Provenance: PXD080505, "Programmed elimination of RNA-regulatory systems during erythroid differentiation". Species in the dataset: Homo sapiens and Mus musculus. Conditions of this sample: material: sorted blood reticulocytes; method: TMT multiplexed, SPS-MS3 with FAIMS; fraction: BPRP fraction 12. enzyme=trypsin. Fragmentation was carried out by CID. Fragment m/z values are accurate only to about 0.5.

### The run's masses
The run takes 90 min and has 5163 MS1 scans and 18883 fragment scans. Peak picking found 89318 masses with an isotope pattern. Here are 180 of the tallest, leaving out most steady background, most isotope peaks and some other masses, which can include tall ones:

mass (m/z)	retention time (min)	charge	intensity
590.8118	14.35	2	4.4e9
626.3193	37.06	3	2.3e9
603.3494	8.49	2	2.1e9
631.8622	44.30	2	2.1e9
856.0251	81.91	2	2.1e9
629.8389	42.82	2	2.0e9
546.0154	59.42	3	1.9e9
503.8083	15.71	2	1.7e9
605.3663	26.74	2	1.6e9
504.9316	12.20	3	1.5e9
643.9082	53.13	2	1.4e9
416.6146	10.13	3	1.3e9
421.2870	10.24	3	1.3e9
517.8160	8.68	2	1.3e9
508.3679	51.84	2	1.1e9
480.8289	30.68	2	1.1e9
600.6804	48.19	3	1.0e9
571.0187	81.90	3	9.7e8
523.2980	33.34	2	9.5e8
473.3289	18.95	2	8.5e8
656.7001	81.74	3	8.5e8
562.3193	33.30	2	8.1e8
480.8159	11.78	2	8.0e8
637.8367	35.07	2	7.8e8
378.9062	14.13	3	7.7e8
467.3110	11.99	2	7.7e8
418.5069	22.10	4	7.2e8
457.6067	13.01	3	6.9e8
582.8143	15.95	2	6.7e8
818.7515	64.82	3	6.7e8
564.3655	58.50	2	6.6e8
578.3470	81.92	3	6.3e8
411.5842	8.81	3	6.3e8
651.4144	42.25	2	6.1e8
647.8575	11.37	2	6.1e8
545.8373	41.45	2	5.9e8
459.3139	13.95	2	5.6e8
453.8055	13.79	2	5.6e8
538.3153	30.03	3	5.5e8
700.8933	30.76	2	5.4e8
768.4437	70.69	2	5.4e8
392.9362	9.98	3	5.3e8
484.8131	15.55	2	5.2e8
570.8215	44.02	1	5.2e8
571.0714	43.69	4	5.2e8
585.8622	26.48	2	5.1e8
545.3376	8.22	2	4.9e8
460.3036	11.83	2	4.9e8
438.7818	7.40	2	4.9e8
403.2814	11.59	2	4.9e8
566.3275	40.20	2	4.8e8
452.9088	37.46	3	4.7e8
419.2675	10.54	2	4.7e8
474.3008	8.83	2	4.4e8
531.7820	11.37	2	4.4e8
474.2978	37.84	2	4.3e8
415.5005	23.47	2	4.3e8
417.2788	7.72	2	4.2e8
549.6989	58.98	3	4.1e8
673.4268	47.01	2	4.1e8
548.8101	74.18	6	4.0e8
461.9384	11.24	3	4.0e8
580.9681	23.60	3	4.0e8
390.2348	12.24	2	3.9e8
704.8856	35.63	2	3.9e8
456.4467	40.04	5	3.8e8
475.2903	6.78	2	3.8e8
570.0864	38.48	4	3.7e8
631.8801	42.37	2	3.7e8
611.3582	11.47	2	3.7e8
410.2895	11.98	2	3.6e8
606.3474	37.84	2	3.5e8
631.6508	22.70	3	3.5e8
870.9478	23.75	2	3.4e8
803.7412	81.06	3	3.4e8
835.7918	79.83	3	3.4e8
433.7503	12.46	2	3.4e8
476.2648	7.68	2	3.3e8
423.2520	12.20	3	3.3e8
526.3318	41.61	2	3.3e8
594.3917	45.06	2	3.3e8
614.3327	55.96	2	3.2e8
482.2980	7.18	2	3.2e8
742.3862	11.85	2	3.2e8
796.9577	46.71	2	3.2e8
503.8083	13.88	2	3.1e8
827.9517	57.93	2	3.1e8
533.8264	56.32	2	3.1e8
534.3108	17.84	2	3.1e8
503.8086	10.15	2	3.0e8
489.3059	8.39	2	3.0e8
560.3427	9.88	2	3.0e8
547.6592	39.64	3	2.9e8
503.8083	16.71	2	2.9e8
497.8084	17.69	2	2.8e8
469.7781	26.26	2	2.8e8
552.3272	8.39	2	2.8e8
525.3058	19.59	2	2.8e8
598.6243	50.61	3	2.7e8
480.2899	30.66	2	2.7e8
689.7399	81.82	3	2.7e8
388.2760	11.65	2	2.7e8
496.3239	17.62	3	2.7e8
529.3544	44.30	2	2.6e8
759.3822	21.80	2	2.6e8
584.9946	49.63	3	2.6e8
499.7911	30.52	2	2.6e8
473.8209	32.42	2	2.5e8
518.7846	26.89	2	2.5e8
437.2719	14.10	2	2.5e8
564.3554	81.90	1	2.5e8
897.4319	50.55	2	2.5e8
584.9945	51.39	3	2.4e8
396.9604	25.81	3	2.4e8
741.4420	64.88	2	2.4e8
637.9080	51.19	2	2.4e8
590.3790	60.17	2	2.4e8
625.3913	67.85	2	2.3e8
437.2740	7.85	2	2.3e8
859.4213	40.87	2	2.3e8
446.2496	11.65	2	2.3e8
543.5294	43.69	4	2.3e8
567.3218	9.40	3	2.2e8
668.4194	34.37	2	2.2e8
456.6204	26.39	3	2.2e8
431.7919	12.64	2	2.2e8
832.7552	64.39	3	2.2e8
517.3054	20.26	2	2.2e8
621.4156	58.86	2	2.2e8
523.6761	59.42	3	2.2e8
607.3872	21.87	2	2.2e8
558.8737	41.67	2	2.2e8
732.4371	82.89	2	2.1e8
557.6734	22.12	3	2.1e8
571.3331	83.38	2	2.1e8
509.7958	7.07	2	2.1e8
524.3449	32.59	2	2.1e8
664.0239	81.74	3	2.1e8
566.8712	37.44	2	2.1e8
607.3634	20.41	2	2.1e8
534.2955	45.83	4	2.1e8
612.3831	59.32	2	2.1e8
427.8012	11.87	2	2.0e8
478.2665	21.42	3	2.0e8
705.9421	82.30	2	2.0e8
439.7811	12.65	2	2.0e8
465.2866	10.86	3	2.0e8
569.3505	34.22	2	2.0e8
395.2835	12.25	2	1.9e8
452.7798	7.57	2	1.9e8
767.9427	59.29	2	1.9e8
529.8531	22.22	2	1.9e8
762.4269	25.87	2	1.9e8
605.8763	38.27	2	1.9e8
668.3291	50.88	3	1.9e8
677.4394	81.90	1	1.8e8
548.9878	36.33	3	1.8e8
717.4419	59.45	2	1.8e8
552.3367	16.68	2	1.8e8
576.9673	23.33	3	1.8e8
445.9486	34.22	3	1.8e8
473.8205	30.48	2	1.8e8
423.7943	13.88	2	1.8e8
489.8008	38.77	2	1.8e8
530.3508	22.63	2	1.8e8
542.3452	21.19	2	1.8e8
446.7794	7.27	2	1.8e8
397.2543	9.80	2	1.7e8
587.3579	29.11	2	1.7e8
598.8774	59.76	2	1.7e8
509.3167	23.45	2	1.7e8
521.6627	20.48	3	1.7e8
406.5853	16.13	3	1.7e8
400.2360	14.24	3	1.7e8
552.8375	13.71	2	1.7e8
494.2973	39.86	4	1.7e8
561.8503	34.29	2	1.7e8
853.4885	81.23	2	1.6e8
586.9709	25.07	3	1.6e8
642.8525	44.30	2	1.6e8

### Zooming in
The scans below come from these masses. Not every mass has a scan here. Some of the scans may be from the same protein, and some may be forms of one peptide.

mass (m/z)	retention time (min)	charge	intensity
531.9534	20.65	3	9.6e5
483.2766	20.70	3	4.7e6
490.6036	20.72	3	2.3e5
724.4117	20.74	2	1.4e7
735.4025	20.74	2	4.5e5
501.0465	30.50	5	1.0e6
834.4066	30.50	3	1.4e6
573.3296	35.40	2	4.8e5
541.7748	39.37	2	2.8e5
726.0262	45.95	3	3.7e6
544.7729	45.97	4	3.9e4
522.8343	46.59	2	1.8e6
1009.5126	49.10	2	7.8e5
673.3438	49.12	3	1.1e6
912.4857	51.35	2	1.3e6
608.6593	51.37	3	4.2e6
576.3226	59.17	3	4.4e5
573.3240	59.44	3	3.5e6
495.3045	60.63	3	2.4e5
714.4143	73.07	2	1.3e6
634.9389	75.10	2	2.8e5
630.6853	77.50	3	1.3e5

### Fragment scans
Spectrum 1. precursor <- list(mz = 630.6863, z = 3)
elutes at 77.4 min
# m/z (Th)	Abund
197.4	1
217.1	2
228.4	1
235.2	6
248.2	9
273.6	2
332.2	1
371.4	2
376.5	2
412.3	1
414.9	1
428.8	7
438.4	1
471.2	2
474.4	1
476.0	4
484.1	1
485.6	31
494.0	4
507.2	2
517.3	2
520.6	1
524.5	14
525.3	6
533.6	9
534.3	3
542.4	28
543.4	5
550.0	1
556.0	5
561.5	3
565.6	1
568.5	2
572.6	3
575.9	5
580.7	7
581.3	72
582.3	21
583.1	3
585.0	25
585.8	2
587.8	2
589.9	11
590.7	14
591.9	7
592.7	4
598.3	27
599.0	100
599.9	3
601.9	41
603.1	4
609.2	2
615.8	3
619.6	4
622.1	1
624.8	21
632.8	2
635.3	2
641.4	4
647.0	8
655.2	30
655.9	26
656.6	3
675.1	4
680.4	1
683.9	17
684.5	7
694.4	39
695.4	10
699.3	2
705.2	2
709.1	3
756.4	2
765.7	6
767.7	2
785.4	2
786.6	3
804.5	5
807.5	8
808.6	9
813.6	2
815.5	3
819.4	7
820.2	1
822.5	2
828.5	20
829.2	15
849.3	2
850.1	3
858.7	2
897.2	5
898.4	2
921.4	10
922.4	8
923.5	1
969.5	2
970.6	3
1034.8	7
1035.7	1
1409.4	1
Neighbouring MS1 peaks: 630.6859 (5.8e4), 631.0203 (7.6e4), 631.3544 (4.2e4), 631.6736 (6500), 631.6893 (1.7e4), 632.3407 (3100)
Peak annotations:
- y5, 581.3
- y6 +I, 694.4
- y7 +L, 807.5
- y8 +N, 921.4
- b6^2+, 428.8
- b7 +L, 969.5
- b7^2+, 485.6
- b8^2+ +N, 542.4
- b9^2+ +L, 599.0
- b10^2+ +I, 655.2
- b11^2+ +G, 683.9
- b14^2+ +YVS, 858.7
- y4-17, 507.2
- b9-18^2+, 589.9
- a6, 828.5
- b8-18^2+ or b8-17^2+, 533.6
- p-18^3+, 624.8
- y5 13C, 582.3
- y6 13C, 695.4
Call: [+229.1629]-PHSSAFLNLIGYVSR
How sure: firm
From: Biliverdin reductase A (Blvra, Q9CY64)

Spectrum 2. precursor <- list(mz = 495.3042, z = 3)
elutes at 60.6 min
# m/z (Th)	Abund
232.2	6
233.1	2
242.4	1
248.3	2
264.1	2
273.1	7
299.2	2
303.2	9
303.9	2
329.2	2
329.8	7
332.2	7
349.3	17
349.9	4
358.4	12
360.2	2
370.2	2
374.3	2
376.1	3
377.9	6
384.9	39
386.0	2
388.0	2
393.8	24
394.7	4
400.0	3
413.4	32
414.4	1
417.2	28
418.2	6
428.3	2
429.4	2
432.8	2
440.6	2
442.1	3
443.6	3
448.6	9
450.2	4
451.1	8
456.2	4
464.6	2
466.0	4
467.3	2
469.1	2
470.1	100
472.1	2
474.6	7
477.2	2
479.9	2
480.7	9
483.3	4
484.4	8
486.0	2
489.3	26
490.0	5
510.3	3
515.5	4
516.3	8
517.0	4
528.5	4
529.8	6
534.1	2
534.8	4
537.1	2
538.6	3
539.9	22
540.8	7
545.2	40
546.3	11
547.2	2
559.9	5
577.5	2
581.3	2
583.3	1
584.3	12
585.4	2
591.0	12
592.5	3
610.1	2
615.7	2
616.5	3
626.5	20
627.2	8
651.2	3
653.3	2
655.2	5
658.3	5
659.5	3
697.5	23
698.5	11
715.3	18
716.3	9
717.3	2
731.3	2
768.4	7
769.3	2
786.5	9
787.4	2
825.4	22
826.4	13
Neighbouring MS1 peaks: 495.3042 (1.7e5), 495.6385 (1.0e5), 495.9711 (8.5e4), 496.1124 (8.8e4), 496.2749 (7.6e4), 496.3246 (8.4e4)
Peak annotations:
- y2 +GR, 232.2
- y3 +A, 303.2
- y4 +N, 417.2
- y5 +Q, 545.2
- y6 +L, 658.3
- y7 +G, 715.3
- y8 +A, 786.5
- y8^2+, 393.8
- b3 +[+229.1629]-QLL, 584.3
- b4 +L, 697.5
- b6 +AG, 825.4
- b6^2+, 413.4
- b7^2+ +L, 470.1
- b9^2+ +QN, 591.0
- b10^2+ +A, 626.5
- y7^2+ or b1, 358.4
- b5^2+ or y8-18^2+, 384.9
- p-18^3+, 489.3
- y4 13C, 418.2
- y5 13C, 546.3
- b3 13C, 585.4
- b4 13C, 698.5
- y7 13C, 716.3
- y8 13C, 787.4
- b6 13C, 826.4
Call: [+229.1629]-QLLLAGLQNAGR via the M+1 peak
How sure: firm
From: Gag-Pol polyprotein (gag-pro-pol, G4V4Z1)

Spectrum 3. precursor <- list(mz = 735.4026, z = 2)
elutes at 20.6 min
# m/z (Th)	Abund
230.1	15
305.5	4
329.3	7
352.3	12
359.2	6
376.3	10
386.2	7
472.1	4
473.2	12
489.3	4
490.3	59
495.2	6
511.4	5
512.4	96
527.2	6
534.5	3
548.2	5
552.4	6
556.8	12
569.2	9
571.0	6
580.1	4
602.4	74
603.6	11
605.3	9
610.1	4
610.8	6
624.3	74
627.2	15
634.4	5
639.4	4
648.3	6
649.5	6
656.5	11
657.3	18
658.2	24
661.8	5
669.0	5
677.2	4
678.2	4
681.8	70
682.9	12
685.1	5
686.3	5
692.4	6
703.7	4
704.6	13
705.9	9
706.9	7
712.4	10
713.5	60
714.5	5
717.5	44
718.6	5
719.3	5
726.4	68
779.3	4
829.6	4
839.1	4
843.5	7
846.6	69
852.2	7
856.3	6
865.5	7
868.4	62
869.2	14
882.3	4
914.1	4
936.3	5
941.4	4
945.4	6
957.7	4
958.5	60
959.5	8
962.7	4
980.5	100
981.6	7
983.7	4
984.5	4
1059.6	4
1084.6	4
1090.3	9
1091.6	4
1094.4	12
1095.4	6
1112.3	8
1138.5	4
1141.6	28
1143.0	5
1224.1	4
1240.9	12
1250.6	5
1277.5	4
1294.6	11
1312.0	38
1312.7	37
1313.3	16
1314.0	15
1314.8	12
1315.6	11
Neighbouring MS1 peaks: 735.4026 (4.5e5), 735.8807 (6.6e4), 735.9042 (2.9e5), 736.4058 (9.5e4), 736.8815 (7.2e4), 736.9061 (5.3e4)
Peak annotations:
- y1 +K[+229.1629], 376.3
- y2 +N, 490.3
- y3 +D, 605.3
- y5 +IQ, 846.6
- y7 +TD[+21.9819], 1084.6
- y8 +G, 1141.6
- b1 +[+229.1629]-V, 329.3
- b2 +G, 386.2
- b4 +TD[+21.9819], 624.3
- b6 +IQ, 865.5
- b7 +D, 980.5
- y2-17, 473.2
- b5-18, 719.3
- p-18^2+, 726.4
- b7 13C, 981.6
Call: [+229.1629]-VGTDIQDNK[+229.1629] and a sodium ion in place of a proton (+21.982 Da), position not fixed by the fragments
How sure: good
From: Farnesyl pyrophosphate synthase (Fdps, Q920E5)

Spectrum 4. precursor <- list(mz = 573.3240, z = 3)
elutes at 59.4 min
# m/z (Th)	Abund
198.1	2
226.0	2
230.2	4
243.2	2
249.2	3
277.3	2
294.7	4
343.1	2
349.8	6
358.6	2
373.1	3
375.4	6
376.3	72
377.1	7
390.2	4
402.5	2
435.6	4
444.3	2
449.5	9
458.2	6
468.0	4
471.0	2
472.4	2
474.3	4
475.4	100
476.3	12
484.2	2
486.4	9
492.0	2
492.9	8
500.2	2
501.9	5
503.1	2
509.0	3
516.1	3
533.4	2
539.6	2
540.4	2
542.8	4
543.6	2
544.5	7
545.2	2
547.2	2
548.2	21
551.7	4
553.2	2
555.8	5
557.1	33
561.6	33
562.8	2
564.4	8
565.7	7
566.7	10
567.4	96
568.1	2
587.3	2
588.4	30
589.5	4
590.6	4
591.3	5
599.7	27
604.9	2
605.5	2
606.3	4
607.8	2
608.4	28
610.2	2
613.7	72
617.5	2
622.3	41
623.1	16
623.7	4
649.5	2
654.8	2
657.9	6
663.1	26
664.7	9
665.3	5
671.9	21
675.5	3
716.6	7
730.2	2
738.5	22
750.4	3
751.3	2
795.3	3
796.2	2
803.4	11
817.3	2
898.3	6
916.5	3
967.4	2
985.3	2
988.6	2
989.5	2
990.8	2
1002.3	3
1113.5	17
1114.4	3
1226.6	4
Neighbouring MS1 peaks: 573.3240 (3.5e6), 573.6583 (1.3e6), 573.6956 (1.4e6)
Peak annotations:
- y1 +K[+229.1629], 376.3
- y2 +V, 475.4
- y3 +I, 588.4
- y3^2+, 294.7
- y4 +Q, 716.6
- y5 +S, 803.4
- y7^2+ +HF, 544.5
- y8^2+ +Q, 608.4
- y9^2+ +I, 664.7
- y10^2+ +F, 738.5
- b2 +QN, 243.2
- b3 +F, 390.2
- b8^2+, 501.9
- b9^2+ +Q, 565.7
- b10^2+ +I, 622.3
- b11^2+ +V, 671.9
- b3-17, 373.1
- b6-18, 750.4
- b7-18^2+, 449.5
- b9-17, 1113.5
- b10-17, 1226.6
- b11-18^2+, 663.1
- b9-18^2+ or b9-17^2+, 557.1
- b10-18^2+ or b10-17^2+, 613.7
- p-18^3+, 567.4
- y1 13C, 377.1
- y2 13C, 476.3
- y3 13C, 589.5
- b9-17 13C, 1114.4
Call: QNFIQHFSQIVK[+229.1629]
How sure: firm
From: Farnesyl pyrophosphate synthase (Fdps, Q920E5)

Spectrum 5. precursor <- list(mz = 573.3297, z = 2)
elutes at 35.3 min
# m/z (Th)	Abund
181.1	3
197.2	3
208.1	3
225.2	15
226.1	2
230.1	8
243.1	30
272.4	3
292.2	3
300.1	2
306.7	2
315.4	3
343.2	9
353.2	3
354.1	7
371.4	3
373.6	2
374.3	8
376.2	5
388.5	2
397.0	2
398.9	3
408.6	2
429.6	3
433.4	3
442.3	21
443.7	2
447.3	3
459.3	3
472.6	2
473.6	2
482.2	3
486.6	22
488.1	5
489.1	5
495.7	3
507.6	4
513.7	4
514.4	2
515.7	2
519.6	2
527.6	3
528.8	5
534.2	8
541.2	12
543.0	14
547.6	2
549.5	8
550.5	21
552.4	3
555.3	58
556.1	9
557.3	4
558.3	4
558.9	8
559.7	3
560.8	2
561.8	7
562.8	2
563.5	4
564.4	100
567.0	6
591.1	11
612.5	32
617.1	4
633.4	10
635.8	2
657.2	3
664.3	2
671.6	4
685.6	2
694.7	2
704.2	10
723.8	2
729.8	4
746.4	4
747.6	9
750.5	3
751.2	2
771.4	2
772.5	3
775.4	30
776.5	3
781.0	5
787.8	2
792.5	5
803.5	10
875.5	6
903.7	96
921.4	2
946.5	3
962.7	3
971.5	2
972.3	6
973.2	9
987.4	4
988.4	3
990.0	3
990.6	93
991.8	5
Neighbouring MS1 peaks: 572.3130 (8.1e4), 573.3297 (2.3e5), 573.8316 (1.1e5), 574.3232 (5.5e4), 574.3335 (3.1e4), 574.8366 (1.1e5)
Peak annotations:
- y2 +SH, 243.1
- y4 +YQ, 534.2
- y5 +G, 591.1
- y6 +I, 704.2
- y7 +V, 803.5
- b1 +[+229.1629]-I, 343.2
- b2 +V, 442.3
- b3 +I, 555.3
- b4 +G, 612.5
- b5 +Y, 775.4
- b6 +Q, 903.7
- b7 +S, 990.6
- y2-18, 225.2
- p-18^2+, 564.4
- b5 13C, 776.5
Call: [+229.1629]-IVIGYQSH
How sure: firm
From: Eukaryotic translation initiation factor 4E (Eif4e, P63073)

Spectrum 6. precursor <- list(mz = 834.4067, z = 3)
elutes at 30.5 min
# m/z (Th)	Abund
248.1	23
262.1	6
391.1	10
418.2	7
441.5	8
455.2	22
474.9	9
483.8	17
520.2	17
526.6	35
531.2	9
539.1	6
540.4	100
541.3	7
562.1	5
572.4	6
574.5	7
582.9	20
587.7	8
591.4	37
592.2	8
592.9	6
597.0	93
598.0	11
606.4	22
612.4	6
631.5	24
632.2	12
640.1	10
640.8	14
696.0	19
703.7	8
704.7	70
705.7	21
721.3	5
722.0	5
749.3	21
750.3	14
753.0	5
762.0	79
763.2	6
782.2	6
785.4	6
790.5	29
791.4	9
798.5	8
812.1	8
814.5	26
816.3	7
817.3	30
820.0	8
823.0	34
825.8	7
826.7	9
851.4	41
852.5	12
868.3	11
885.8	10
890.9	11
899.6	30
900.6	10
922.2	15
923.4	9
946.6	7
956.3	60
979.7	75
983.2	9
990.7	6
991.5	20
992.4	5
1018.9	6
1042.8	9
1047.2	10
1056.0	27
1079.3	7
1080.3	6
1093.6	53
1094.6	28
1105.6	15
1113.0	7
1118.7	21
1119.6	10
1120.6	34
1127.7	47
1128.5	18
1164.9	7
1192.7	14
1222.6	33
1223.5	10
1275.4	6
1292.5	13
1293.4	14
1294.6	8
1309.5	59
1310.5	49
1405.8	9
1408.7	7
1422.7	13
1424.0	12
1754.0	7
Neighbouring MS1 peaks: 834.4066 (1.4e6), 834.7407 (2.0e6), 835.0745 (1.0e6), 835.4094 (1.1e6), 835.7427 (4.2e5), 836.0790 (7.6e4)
Peak annotations:
- y2 +SR, 262.1
- y3 +E, 391.1
- y4 +E, 520.2
- y5 +A, 591.4
- y7 +FL, 851.4
- y9 +GA, 979.7
- y10 +N, 1093.6
- y11 +E, 1222.6
- y12 +S, 1309.5
- y13 +L, 1422.7
- y19^2+, 1042.8
- b2 +[+229.1629]-TS, 418.2
- b4 +HG, 612.4
- b5 +H, 749.3
- b6^2+ +C[+57.0215], 455.2
- b7^2+ +G, 483.8
- b8^2+ +L, 540.4
- b9 +L, 1192.7
- b9^2+, 597.0
- b10^2+ +S, 640.8
- b11 +E, 1408.7
- b12^2+ +N, 762.0
- b13^2+ +G, 790.5
- b14^2+ +A, 825.8
- b15^2+ +F, 899.6
- b16^2+ +L, 956.3
- b17^2+ +A, 991.5
- b18^2+ +E, 1056.0
- b19^2+ +E, 1120.6
- b10-18^2+, 631.5
- b11-18^2+, 696.0
- b12-18^2+, 753.0
- b18-18^2+, 1047.2
- y5 13C, 592.2
- y7 13C, 852.5
- y10 13C, 1094.6
- y11 13C, 1223.5
- y12 13C, 1310.5
Call: [+229.1629]-TSHGHC[+57.0215]GLLSENGAFLAEESR
How sure: firm
From: Delta-aminolevulinic acid dehydratase (Alad, P10518)

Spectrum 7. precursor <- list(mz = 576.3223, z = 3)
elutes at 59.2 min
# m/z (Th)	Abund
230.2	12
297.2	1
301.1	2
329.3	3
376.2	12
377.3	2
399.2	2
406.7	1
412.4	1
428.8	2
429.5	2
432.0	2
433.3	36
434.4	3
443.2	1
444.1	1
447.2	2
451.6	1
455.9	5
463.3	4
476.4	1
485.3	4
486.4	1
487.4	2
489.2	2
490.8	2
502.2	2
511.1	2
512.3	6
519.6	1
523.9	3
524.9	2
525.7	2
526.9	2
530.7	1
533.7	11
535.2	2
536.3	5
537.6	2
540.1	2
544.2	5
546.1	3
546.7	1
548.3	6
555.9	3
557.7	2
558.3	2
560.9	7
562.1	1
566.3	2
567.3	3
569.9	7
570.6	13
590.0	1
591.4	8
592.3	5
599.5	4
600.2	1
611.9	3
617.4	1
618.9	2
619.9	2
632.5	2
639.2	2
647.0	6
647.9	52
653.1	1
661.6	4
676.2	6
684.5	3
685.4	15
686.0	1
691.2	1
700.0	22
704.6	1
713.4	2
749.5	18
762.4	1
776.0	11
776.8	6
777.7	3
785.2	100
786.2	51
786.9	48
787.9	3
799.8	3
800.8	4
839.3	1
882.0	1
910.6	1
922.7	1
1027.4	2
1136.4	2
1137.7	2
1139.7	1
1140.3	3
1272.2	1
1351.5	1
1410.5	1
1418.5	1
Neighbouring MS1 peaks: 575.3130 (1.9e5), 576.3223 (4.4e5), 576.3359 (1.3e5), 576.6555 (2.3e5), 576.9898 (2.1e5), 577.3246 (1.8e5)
Peak annotations: none
Call: no confident match

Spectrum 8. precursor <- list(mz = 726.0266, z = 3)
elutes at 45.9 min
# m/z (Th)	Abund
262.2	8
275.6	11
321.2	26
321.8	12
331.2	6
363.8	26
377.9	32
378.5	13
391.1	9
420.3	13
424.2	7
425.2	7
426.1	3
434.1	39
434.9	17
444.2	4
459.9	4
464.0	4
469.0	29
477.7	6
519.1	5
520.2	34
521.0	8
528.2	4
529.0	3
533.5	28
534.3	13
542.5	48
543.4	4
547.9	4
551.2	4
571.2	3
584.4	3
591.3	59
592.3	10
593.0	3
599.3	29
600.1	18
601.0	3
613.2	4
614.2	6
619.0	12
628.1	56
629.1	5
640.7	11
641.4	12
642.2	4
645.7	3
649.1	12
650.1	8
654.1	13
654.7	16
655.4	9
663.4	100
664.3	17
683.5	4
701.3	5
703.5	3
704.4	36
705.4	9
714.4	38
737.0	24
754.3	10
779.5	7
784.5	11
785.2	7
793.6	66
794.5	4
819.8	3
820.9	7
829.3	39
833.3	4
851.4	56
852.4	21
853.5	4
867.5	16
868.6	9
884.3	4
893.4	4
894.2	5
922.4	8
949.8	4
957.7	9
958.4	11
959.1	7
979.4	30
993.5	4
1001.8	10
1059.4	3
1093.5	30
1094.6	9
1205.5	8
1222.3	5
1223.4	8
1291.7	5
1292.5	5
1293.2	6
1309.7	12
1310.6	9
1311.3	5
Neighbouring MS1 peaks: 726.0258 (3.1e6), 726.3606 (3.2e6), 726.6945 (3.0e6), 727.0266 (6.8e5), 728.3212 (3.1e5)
Relative to scan 6, the neutral mass is about 325.14 Da lighter. Shared peaks include that scan's y2, y3, y4, y5, y7, y9, y10 and y12. Moved by the same mass, divided by the ion's charge: scan 6's b5 to 424.2 (b2 here), b7^2+ to 321.2 (b4^2+ here), b8^2+ to 377.9 (b5^2+ here), b9 to 867.5 (b6 here), b9^2+ to 434.1 (b6^2+ here).
Peak annotations:
- y2 +SR, 262.2
- y3 +E, 391.1
- y4 +E, 520.2
- y5 +A, 591.3
- y6 +L, 704.4
- y7 +F, 851.4
- y8 +A, 922.4
- y9 +G, 979.4
- y10 +N, 1093.5
- y12 +SE, 1309.7
- y12^2+, 655.4
- b2 +[+229.1629]-GH, 424.2
- b4 +C[+57.0215]G, 641.4
- b4^2+, 321.2
- b5 +L, 754.3
- b5^2+, 377.9
- b6 +L, 867.5
- b6^2+, 434.1
- b8^2+ +SE, 542.5
- b9^2+ +N, 599.3
- b10^2+ +G, 628.1
- b11^2+ +A, 663.4
- b12^2+ +F, 737.0
- b13^2+ +L, 793.6
- b14^2+ +A, 829.3
- b15^2+ +E, 893.4
- b16^2+ +E, 958.4
- b17^2+ +S, 1001.8
- y11-17, 1205.5
- b13-18^2+, 784.5
- y4 13C, 521.0
- y5 13C, 592.3
- b4 13C, 642.2
- y6 13C, 705.4
- y7 13C, 852.4
- b6 13C, 868.6
- y10 13C, 1094.6
- y12 13C, 1310.6
Call: [+229.1629]-GHC[+57.0215]GLLSENGAFLAEESR
How sure: firm
From: Delta-aminolevulinic acid dehydratase (Alad, P10518)

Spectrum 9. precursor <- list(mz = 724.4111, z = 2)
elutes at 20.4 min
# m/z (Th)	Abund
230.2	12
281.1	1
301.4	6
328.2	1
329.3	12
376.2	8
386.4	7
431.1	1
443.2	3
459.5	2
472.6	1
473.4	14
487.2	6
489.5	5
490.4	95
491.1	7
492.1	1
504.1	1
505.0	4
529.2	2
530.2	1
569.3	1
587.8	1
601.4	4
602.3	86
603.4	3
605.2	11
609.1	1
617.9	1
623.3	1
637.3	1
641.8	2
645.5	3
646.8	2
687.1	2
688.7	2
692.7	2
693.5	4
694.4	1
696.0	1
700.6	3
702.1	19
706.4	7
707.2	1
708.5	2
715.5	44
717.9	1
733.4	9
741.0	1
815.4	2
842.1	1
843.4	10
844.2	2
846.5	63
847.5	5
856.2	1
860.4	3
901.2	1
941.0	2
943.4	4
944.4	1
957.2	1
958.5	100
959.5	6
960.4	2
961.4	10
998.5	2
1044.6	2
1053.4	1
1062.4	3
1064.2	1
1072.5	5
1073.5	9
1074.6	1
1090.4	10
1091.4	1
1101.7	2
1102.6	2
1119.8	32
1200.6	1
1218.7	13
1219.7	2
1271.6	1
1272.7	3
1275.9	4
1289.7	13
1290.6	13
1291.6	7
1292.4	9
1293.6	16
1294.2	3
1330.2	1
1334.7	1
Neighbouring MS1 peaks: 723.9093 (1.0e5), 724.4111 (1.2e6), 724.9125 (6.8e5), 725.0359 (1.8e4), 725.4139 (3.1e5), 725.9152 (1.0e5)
Compared with scan 3, the neutral mass is about 21.98 Da lighter. Recurring here: that scan's b1, b2, y1, y2, y3 and y5. Moved by the same mass: that scan's b4 to 602.3, b6 to 843.4, b7 to 958.5, y7 to 1062.4, y8 to 1119.8.
Peak annotations:
- y1 +K[+229.1629], 376.2
- y2 +N, 490.4
- y3 +D, 605.2
- y4 +Q, 733.4
- y5 +I, 846.5
- y6 +D, 961.4
- y7 +T, 1062.4
- y8 +G, 1119.8
- b1 +[+229.1629]-V, 329.3
- b2 +G, 386.4
- b3 +T, 487.2
- b4 +D, 602.3
- b6 +IQ, 843.4
- b7 +D, 958.5
- b8 +N, 1072.5
- y2-17, 473.4
- y8-18, 1101.7
- a1, 301.4
- b4 13C, 603.4
- y5 13C, 847.5
- b7 13C, 959.5
Call: [+229.1629]-VGTDIQDNK[+229.1629]
How sure: firm
From: Farnesyl pyrophosphate synthase (Fdps, Q920E5)

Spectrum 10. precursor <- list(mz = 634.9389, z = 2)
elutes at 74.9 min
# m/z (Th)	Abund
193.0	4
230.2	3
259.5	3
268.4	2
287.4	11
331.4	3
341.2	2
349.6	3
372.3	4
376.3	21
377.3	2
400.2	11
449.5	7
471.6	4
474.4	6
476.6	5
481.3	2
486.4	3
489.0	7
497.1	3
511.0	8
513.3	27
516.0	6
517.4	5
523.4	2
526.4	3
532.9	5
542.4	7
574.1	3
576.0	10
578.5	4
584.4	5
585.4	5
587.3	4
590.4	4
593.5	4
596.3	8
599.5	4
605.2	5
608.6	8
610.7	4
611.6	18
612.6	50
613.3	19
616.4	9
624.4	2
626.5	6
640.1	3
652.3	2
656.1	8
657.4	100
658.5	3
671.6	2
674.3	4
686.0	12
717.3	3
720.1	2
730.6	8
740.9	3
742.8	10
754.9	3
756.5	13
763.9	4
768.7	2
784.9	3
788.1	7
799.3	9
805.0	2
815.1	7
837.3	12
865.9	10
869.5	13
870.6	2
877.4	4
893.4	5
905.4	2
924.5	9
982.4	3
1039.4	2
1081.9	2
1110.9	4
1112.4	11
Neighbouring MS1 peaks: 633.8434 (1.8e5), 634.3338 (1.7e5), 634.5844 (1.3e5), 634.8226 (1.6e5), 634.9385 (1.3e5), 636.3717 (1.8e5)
Peak annotations:
- y1 +K[+229.1629], 376.3
- y4 +PAL, 657.4
- y5 +V, 756.5
- y6 +L, 869.5
- b1 +[+229.1629]-G, 287.4
- b2 +L, 400.2
- b3 +L, 513.3
- b4 +V, 612.6
- y3-18, 542.4
- a2, 372.3
- y1 13C, 377.3
- y4 13C, 658.5
- y6 13C, 870.6
Call: [+229.1629]-GLLVPALK[+229.1629]
How sure: good
From: Son of sevenless homolog 1 (Sos1, Q62245)

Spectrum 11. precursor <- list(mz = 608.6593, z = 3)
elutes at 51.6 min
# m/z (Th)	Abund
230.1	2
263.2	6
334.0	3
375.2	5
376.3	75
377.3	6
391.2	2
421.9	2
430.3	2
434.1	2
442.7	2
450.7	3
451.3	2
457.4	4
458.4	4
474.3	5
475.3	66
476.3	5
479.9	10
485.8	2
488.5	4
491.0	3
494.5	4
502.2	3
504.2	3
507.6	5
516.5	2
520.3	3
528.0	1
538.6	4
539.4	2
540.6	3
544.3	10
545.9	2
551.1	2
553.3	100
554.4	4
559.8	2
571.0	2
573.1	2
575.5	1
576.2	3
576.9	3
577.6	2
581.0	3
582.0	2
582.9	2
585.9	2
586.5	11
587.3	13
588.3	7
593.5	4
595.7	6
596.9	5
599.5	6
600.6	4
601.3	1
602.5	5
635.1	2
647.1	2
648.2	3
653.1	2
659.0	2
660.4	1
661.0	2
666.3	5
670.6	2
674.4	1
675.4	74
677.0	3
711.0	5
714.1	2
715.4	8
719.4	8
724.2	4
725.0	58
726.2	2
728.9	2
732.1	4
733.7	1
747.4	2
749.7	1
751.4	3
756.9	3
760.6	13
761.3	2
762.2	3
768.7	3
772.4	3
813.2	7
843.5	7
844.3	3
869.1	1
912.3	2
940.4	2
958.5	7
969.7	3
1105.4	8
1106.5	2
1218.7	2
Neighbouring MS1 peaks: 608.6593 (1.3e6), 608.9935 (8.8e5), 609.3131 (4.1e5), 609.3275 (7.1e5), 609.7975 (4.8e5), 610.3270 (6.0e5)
Peak annotations:
- y1 +K[+229.1629], 376.3
- y2 +V, 475.3
- y4 +LM, 719.4
- b3 +[+229.1629]-DIQ, 586.5
- b4 +E, 715.4
- b5 +G, 772.4
- b6 +A, 843.5
- b7 +D, 958.5
- b7^2+, 479.9
- b8^2+ +M[+15.9949], 553.3
- b10^2+ +LM, 675.4
- b11^2+ +V, 725.0
- b8-18^2+, 544.3
- a2, 430.3
- y1 13C, 377.3
- y2 13C, 476.3
- b6 13C, 844.3
Call: [+229.1629]-DIQEGADM[+15.9949]LMVK[+229.1629]
How sure: firm
From: Delta-aminolevulinic acid dehydratase (Alad, P10518)

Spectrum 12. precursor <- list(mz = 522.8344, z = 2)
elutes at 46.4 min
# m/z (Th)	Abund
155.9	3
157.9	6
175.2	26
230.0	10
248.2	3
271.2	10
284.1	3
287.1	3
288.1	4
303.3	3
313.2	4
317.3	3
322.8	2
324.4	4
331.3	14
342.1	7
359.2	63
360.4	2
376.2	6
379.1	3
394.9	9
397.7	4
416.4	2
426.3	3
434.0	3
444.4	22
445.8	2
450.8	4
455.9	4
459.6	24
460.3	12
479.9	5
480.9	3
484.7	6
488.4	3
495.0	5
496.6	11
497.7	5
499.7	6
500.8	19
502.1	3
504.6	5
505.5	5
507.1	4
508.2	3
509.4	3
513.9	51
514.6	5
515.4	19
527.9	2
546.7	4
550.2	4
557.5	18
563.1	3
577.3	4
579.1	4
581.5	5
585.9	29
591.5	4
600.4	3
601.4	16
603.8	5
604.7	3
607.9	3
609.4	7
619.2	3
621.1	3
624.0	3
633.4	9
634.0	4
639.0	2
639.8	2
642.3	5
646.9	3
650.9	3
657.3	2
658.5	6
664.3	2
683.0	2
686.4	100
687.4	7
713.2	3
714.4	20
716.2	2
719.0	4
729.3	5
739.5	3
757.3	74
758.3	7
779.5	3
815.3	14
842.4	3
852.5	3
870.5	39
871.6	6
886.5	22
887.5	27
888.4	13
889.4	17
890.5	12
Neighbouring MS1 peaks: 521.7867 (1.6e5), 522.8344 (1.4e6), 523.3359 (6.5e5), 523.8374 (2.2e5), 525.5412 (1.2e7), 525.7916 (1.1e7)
Peak annotations:
- y1 +R, 175.2
- y3 +AL, 359.2
- y5 +IE, 601.4
- y6 +I, 714.4
- b1 +[+229.1629]-T, 331.3
- b2 +I, 444.4
- b3 +I, 557.5
- b4 +E, 686.4
- b5 +A, 757.3
- b6 +L, 870.5
- y2-17, 271.2
- b2-18, 426.3
- b5-18, 739.5
- a1, 303.3
- a2, 416.4
- p-18^2+, 513.9
- y3 13C, 360.4
- b4 13C, 687.4
- b5 13C, 758.3
- b6 13C, 871.6
Call: [+229.1629]-TIIEALR
How sure: good
From: Importin-7 (Ipo7, Q9EPL8) (or a close relative)

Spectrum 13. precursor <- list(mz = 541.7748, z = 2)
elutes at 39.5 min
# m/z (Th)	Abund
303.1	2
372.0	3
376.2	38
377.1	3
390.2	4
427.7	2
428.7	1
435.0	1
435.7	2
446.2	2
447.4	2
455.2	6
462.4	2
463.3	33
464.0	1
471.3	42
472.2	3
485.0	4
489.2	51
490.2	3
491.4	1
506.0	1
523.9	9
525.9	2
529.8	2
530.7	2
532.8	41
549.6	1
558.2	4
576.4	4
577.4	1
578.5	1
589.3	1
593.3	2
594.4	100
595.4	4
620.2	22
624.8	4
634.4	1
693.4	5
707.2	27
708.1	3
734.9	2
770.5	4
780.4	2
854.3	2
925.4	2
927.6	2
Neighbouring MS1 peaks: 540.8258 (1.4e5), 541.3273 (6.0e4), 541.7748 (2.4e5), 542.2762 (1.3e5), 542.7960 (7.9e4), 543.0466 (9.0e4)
Peak annotations:
- y1 +K[+229.1629], 376.2
- y2 +S, 463.3
- y3 +M, 594.4
- y4 +V, 693.4
- y6^2+ +ES, 455.2
- b3 +[+42.0106]-MES, 390.2
- b4 +V, 489.2
- b5 +M, 620.2
- b6 +S, 707.2
- y3-18, 576.4
- b3-18, 372.0
- b4-18, 471.3
- p-18^2+, 532.8
- y1 13C, 377.1
- b4-18 13C, 472.2
- b4 13C, 490.2
- y3 13C, 595.4
- b6 13C, 708.1
Call: [+42.0106]-MESVMSK[+229.1629]
How sure: firm
From: Cysteine protease ATG4A (Atg4a, Q8C9S8)

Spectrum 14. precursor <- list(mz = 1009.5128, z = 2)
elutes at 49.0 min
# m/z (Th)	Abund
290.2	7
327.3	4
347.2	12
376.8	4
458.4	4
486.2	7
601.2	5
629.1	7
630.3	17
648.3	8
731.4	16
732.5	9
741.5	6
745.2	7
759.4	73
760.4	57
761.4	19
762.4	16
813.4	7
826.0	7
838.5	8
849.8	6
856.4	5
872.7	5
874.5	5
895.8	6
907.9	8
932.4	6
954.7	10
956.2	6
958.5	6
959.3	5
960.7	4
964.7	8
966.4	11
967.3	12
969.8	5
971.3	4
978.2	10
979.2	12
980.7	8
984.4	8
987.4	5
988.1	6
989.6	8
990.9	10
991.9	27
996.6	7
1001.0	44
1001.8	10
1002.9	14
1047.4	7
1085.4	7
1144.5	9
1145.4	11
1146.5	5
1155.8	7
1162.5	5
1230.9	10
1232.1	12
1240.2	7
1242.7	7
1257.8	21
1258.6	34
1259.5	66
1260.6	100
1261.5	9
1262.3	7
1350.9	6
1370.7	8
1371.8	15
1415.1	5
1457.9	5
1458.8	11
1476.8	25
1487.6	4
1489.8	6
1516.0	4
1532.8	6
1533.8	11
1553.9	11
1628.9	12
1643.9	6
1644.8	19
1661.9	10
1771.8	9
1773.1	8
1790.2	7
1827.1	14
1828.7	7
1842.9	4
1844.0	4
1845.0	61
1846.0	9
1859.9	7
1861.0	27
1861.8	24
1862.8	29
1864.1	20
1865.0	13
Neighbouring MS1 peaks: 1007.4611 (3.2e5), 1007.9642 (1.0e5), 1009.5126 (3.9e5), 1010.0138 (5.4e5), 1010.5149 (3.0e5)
Peak annotations:
- y2 +DR, 290.2
- y3 +G, 347.2
- y6 +SLT, 648.3
- y8 +IL, 874.5
- y10 +C[+57.0215]Q, 1162.5
- y11 +P, 1259.5
- y14 +GSE, 1532.8
- b2 +[+229.1629]-QQ, 486.2
- b5 +GSE, 759.4
- b8 +PC[+57.0215]Q, 1144.5
- b9 +I, 1257.8
- b10 +L, 1370.7
- y9-18, 984.4
- y11-17, 1242.7
- b5-18, 741.5
- b6-18, 838.5
- b12-17, 1553.9
- a2, 458.4
- a5, 731.4
Call: [+229.1629]-QQGSEPC[+57.0215]QILSLTGDR
How sure: firm
From: Nucleoporin Nup43 (Nup43, P59235)

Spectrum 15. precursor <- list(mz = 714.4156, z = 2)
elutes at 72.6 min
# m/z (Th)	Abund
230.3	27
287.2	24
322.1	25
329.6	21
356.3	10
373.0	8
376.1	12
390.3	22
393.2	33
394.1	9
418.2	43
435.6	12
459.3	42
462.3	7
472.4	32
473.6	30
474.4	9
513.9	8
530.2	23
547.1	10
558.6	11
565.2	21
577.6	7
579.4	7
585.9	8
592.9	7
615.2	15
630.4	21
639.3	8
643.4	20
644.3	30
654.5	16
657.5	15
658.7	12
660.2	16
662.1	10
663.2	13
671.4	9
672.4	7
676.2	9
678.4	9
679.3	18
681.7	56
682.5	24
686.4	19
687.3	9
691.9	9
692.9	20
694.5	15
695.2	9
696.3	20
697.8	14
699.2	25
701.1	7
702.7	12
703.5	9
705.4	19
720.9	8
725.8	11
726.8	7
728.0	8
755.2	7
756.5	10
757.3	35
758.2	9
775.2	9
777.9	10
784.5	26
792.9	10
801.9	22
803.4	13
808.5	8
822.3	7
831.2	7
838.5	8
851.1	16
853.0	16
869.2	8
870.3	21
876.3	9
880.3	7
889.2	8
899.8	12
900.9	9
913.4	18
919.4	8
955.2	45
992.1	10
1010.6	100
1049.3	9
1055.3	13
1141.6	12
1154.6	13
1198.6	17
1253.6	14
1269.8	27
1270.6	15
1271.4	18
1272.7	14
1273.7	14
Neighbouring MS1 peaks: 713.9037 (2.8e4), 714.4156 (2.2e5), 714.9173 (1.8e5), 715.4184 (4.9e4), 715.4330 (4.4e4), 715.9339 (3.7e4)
Peak annotations:
- y6, 671.4
- y7 +I, 784.5
- y7^2+, 393.2
- y8 +E, 913.4
- y9 +P, 1010.6
- y10 +M, 1141.6
- b1 +[+229.1629]-G, 287.2
- b2 +M, 418.2
- b4 +PE, 644.3
- b5 +I, 757.3
- b9, 1154.6
- b10 +V, 1253.6
- p-18^2+, 705.4
- b5 13C, 758.2
Call: [+229.1629]-GMPEILGQVVR
How sure: firm
From: TELO2-interacting protein 2 (Tti2, Q8BGV4)

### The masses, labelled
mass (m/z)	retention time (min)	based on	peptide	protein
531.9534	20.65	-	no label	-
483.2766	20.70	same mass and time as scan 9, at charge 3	[+229.1629]-VGTDIQDNK[+229.1629]	Fdps
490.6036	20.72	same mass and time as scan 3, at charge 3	[+229.1629]-VGTDIQDNK[+229.1629] with a sodium ion in place of a proton (+21.982 Da); the site is not settled	Fdps
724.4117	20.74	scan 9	[+229.1629]-VGTDIQDNK[+229.1629]	Fdps
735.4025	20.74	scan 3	[+229.1629]-VGTDIQDNK[+229.1629] + a sodium ion in place of a proton (+21.982 Da) (site open)	Fdps
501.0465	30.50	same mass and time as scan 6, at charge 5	[+229.1629]-TSHGHC[+57.0215]GLLSENGAFLAEESR	Alad
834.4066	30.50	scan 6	[+229.1629]-TSHGHC[+57.0215]GLLSENGAFLAEESR	Alad
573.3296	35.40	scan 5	[+229.1629]-IVIGYQSH	Eif4e
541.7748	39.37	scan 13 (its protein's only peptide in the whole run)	[+42.0106]-MESVMSK[+229.1629]	Atg4a (rests on one peptide)
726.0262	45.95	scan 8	[+229.1629]-GHC[+57.0215]GLLSENGAFLAEESR	Alad
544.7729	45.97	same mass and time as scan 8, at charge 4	[+229.1629]-GHC[+57.0215]GLLSENGAFLAEESR	Alad
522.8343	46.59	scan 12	[+229.1629]-TIIEALR	Ipo7 (or a close relative)
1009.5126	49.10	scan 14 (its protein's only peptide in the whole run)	[+229.1629]-QQGSEPC[+57.0215]QILSLTGDR	Nup43 (rests on one peptide)
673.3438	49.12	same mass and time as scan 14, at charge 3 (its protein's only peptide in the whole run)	[+229.1629]-QQGSEPC[+57.0215]QILSLTGDR	Nup43 (rests on one peptide)
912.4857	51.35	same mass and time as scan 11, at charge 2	[+229.1629]-DIQEGADM[+15.9949]LMVK[+229.1629]	Alad
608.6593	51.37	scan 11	[+229.1629]-DIQEGADM[+15.9949]LMVK[+229.1629]	Alad
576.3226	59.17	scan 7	no label	-
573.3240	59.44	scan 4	QNFIQHFSQIVK[+229.1629]	Fdps
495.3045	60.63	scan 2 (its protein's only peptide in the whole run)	[+229.1629]-QLLLAGLQNAGR via the M+1 peak	gag-pro-pol (rests on one peptide)
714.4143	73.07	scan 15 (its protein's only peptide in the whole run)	[+229.1629]-GMPEILGQVVR	Tti2 (rests on one peptide)
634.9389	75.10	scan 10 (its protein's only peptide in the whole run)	[+229.1629]-GLLVPALK[+229.1629]	Sos1 (rests on one peptide)
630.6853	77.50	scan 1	[+229.1629]-PHSSAFLNLIGYVSR	Blvra

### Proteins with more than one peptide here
- Scans 3, 4 and 9: 2 peptides of Farnesyl pyrophosphate synthase (Fdps, Q920E5). These scans cover residues 15-26 and 258-266 of its 353 residues.
- Scans 6, 8 and 11: 3 peptides of Delta-aminolevulinic acid dehydratase (Alad, P10518). These scans cover residues 127-147 and 241-252 of its 330 residues.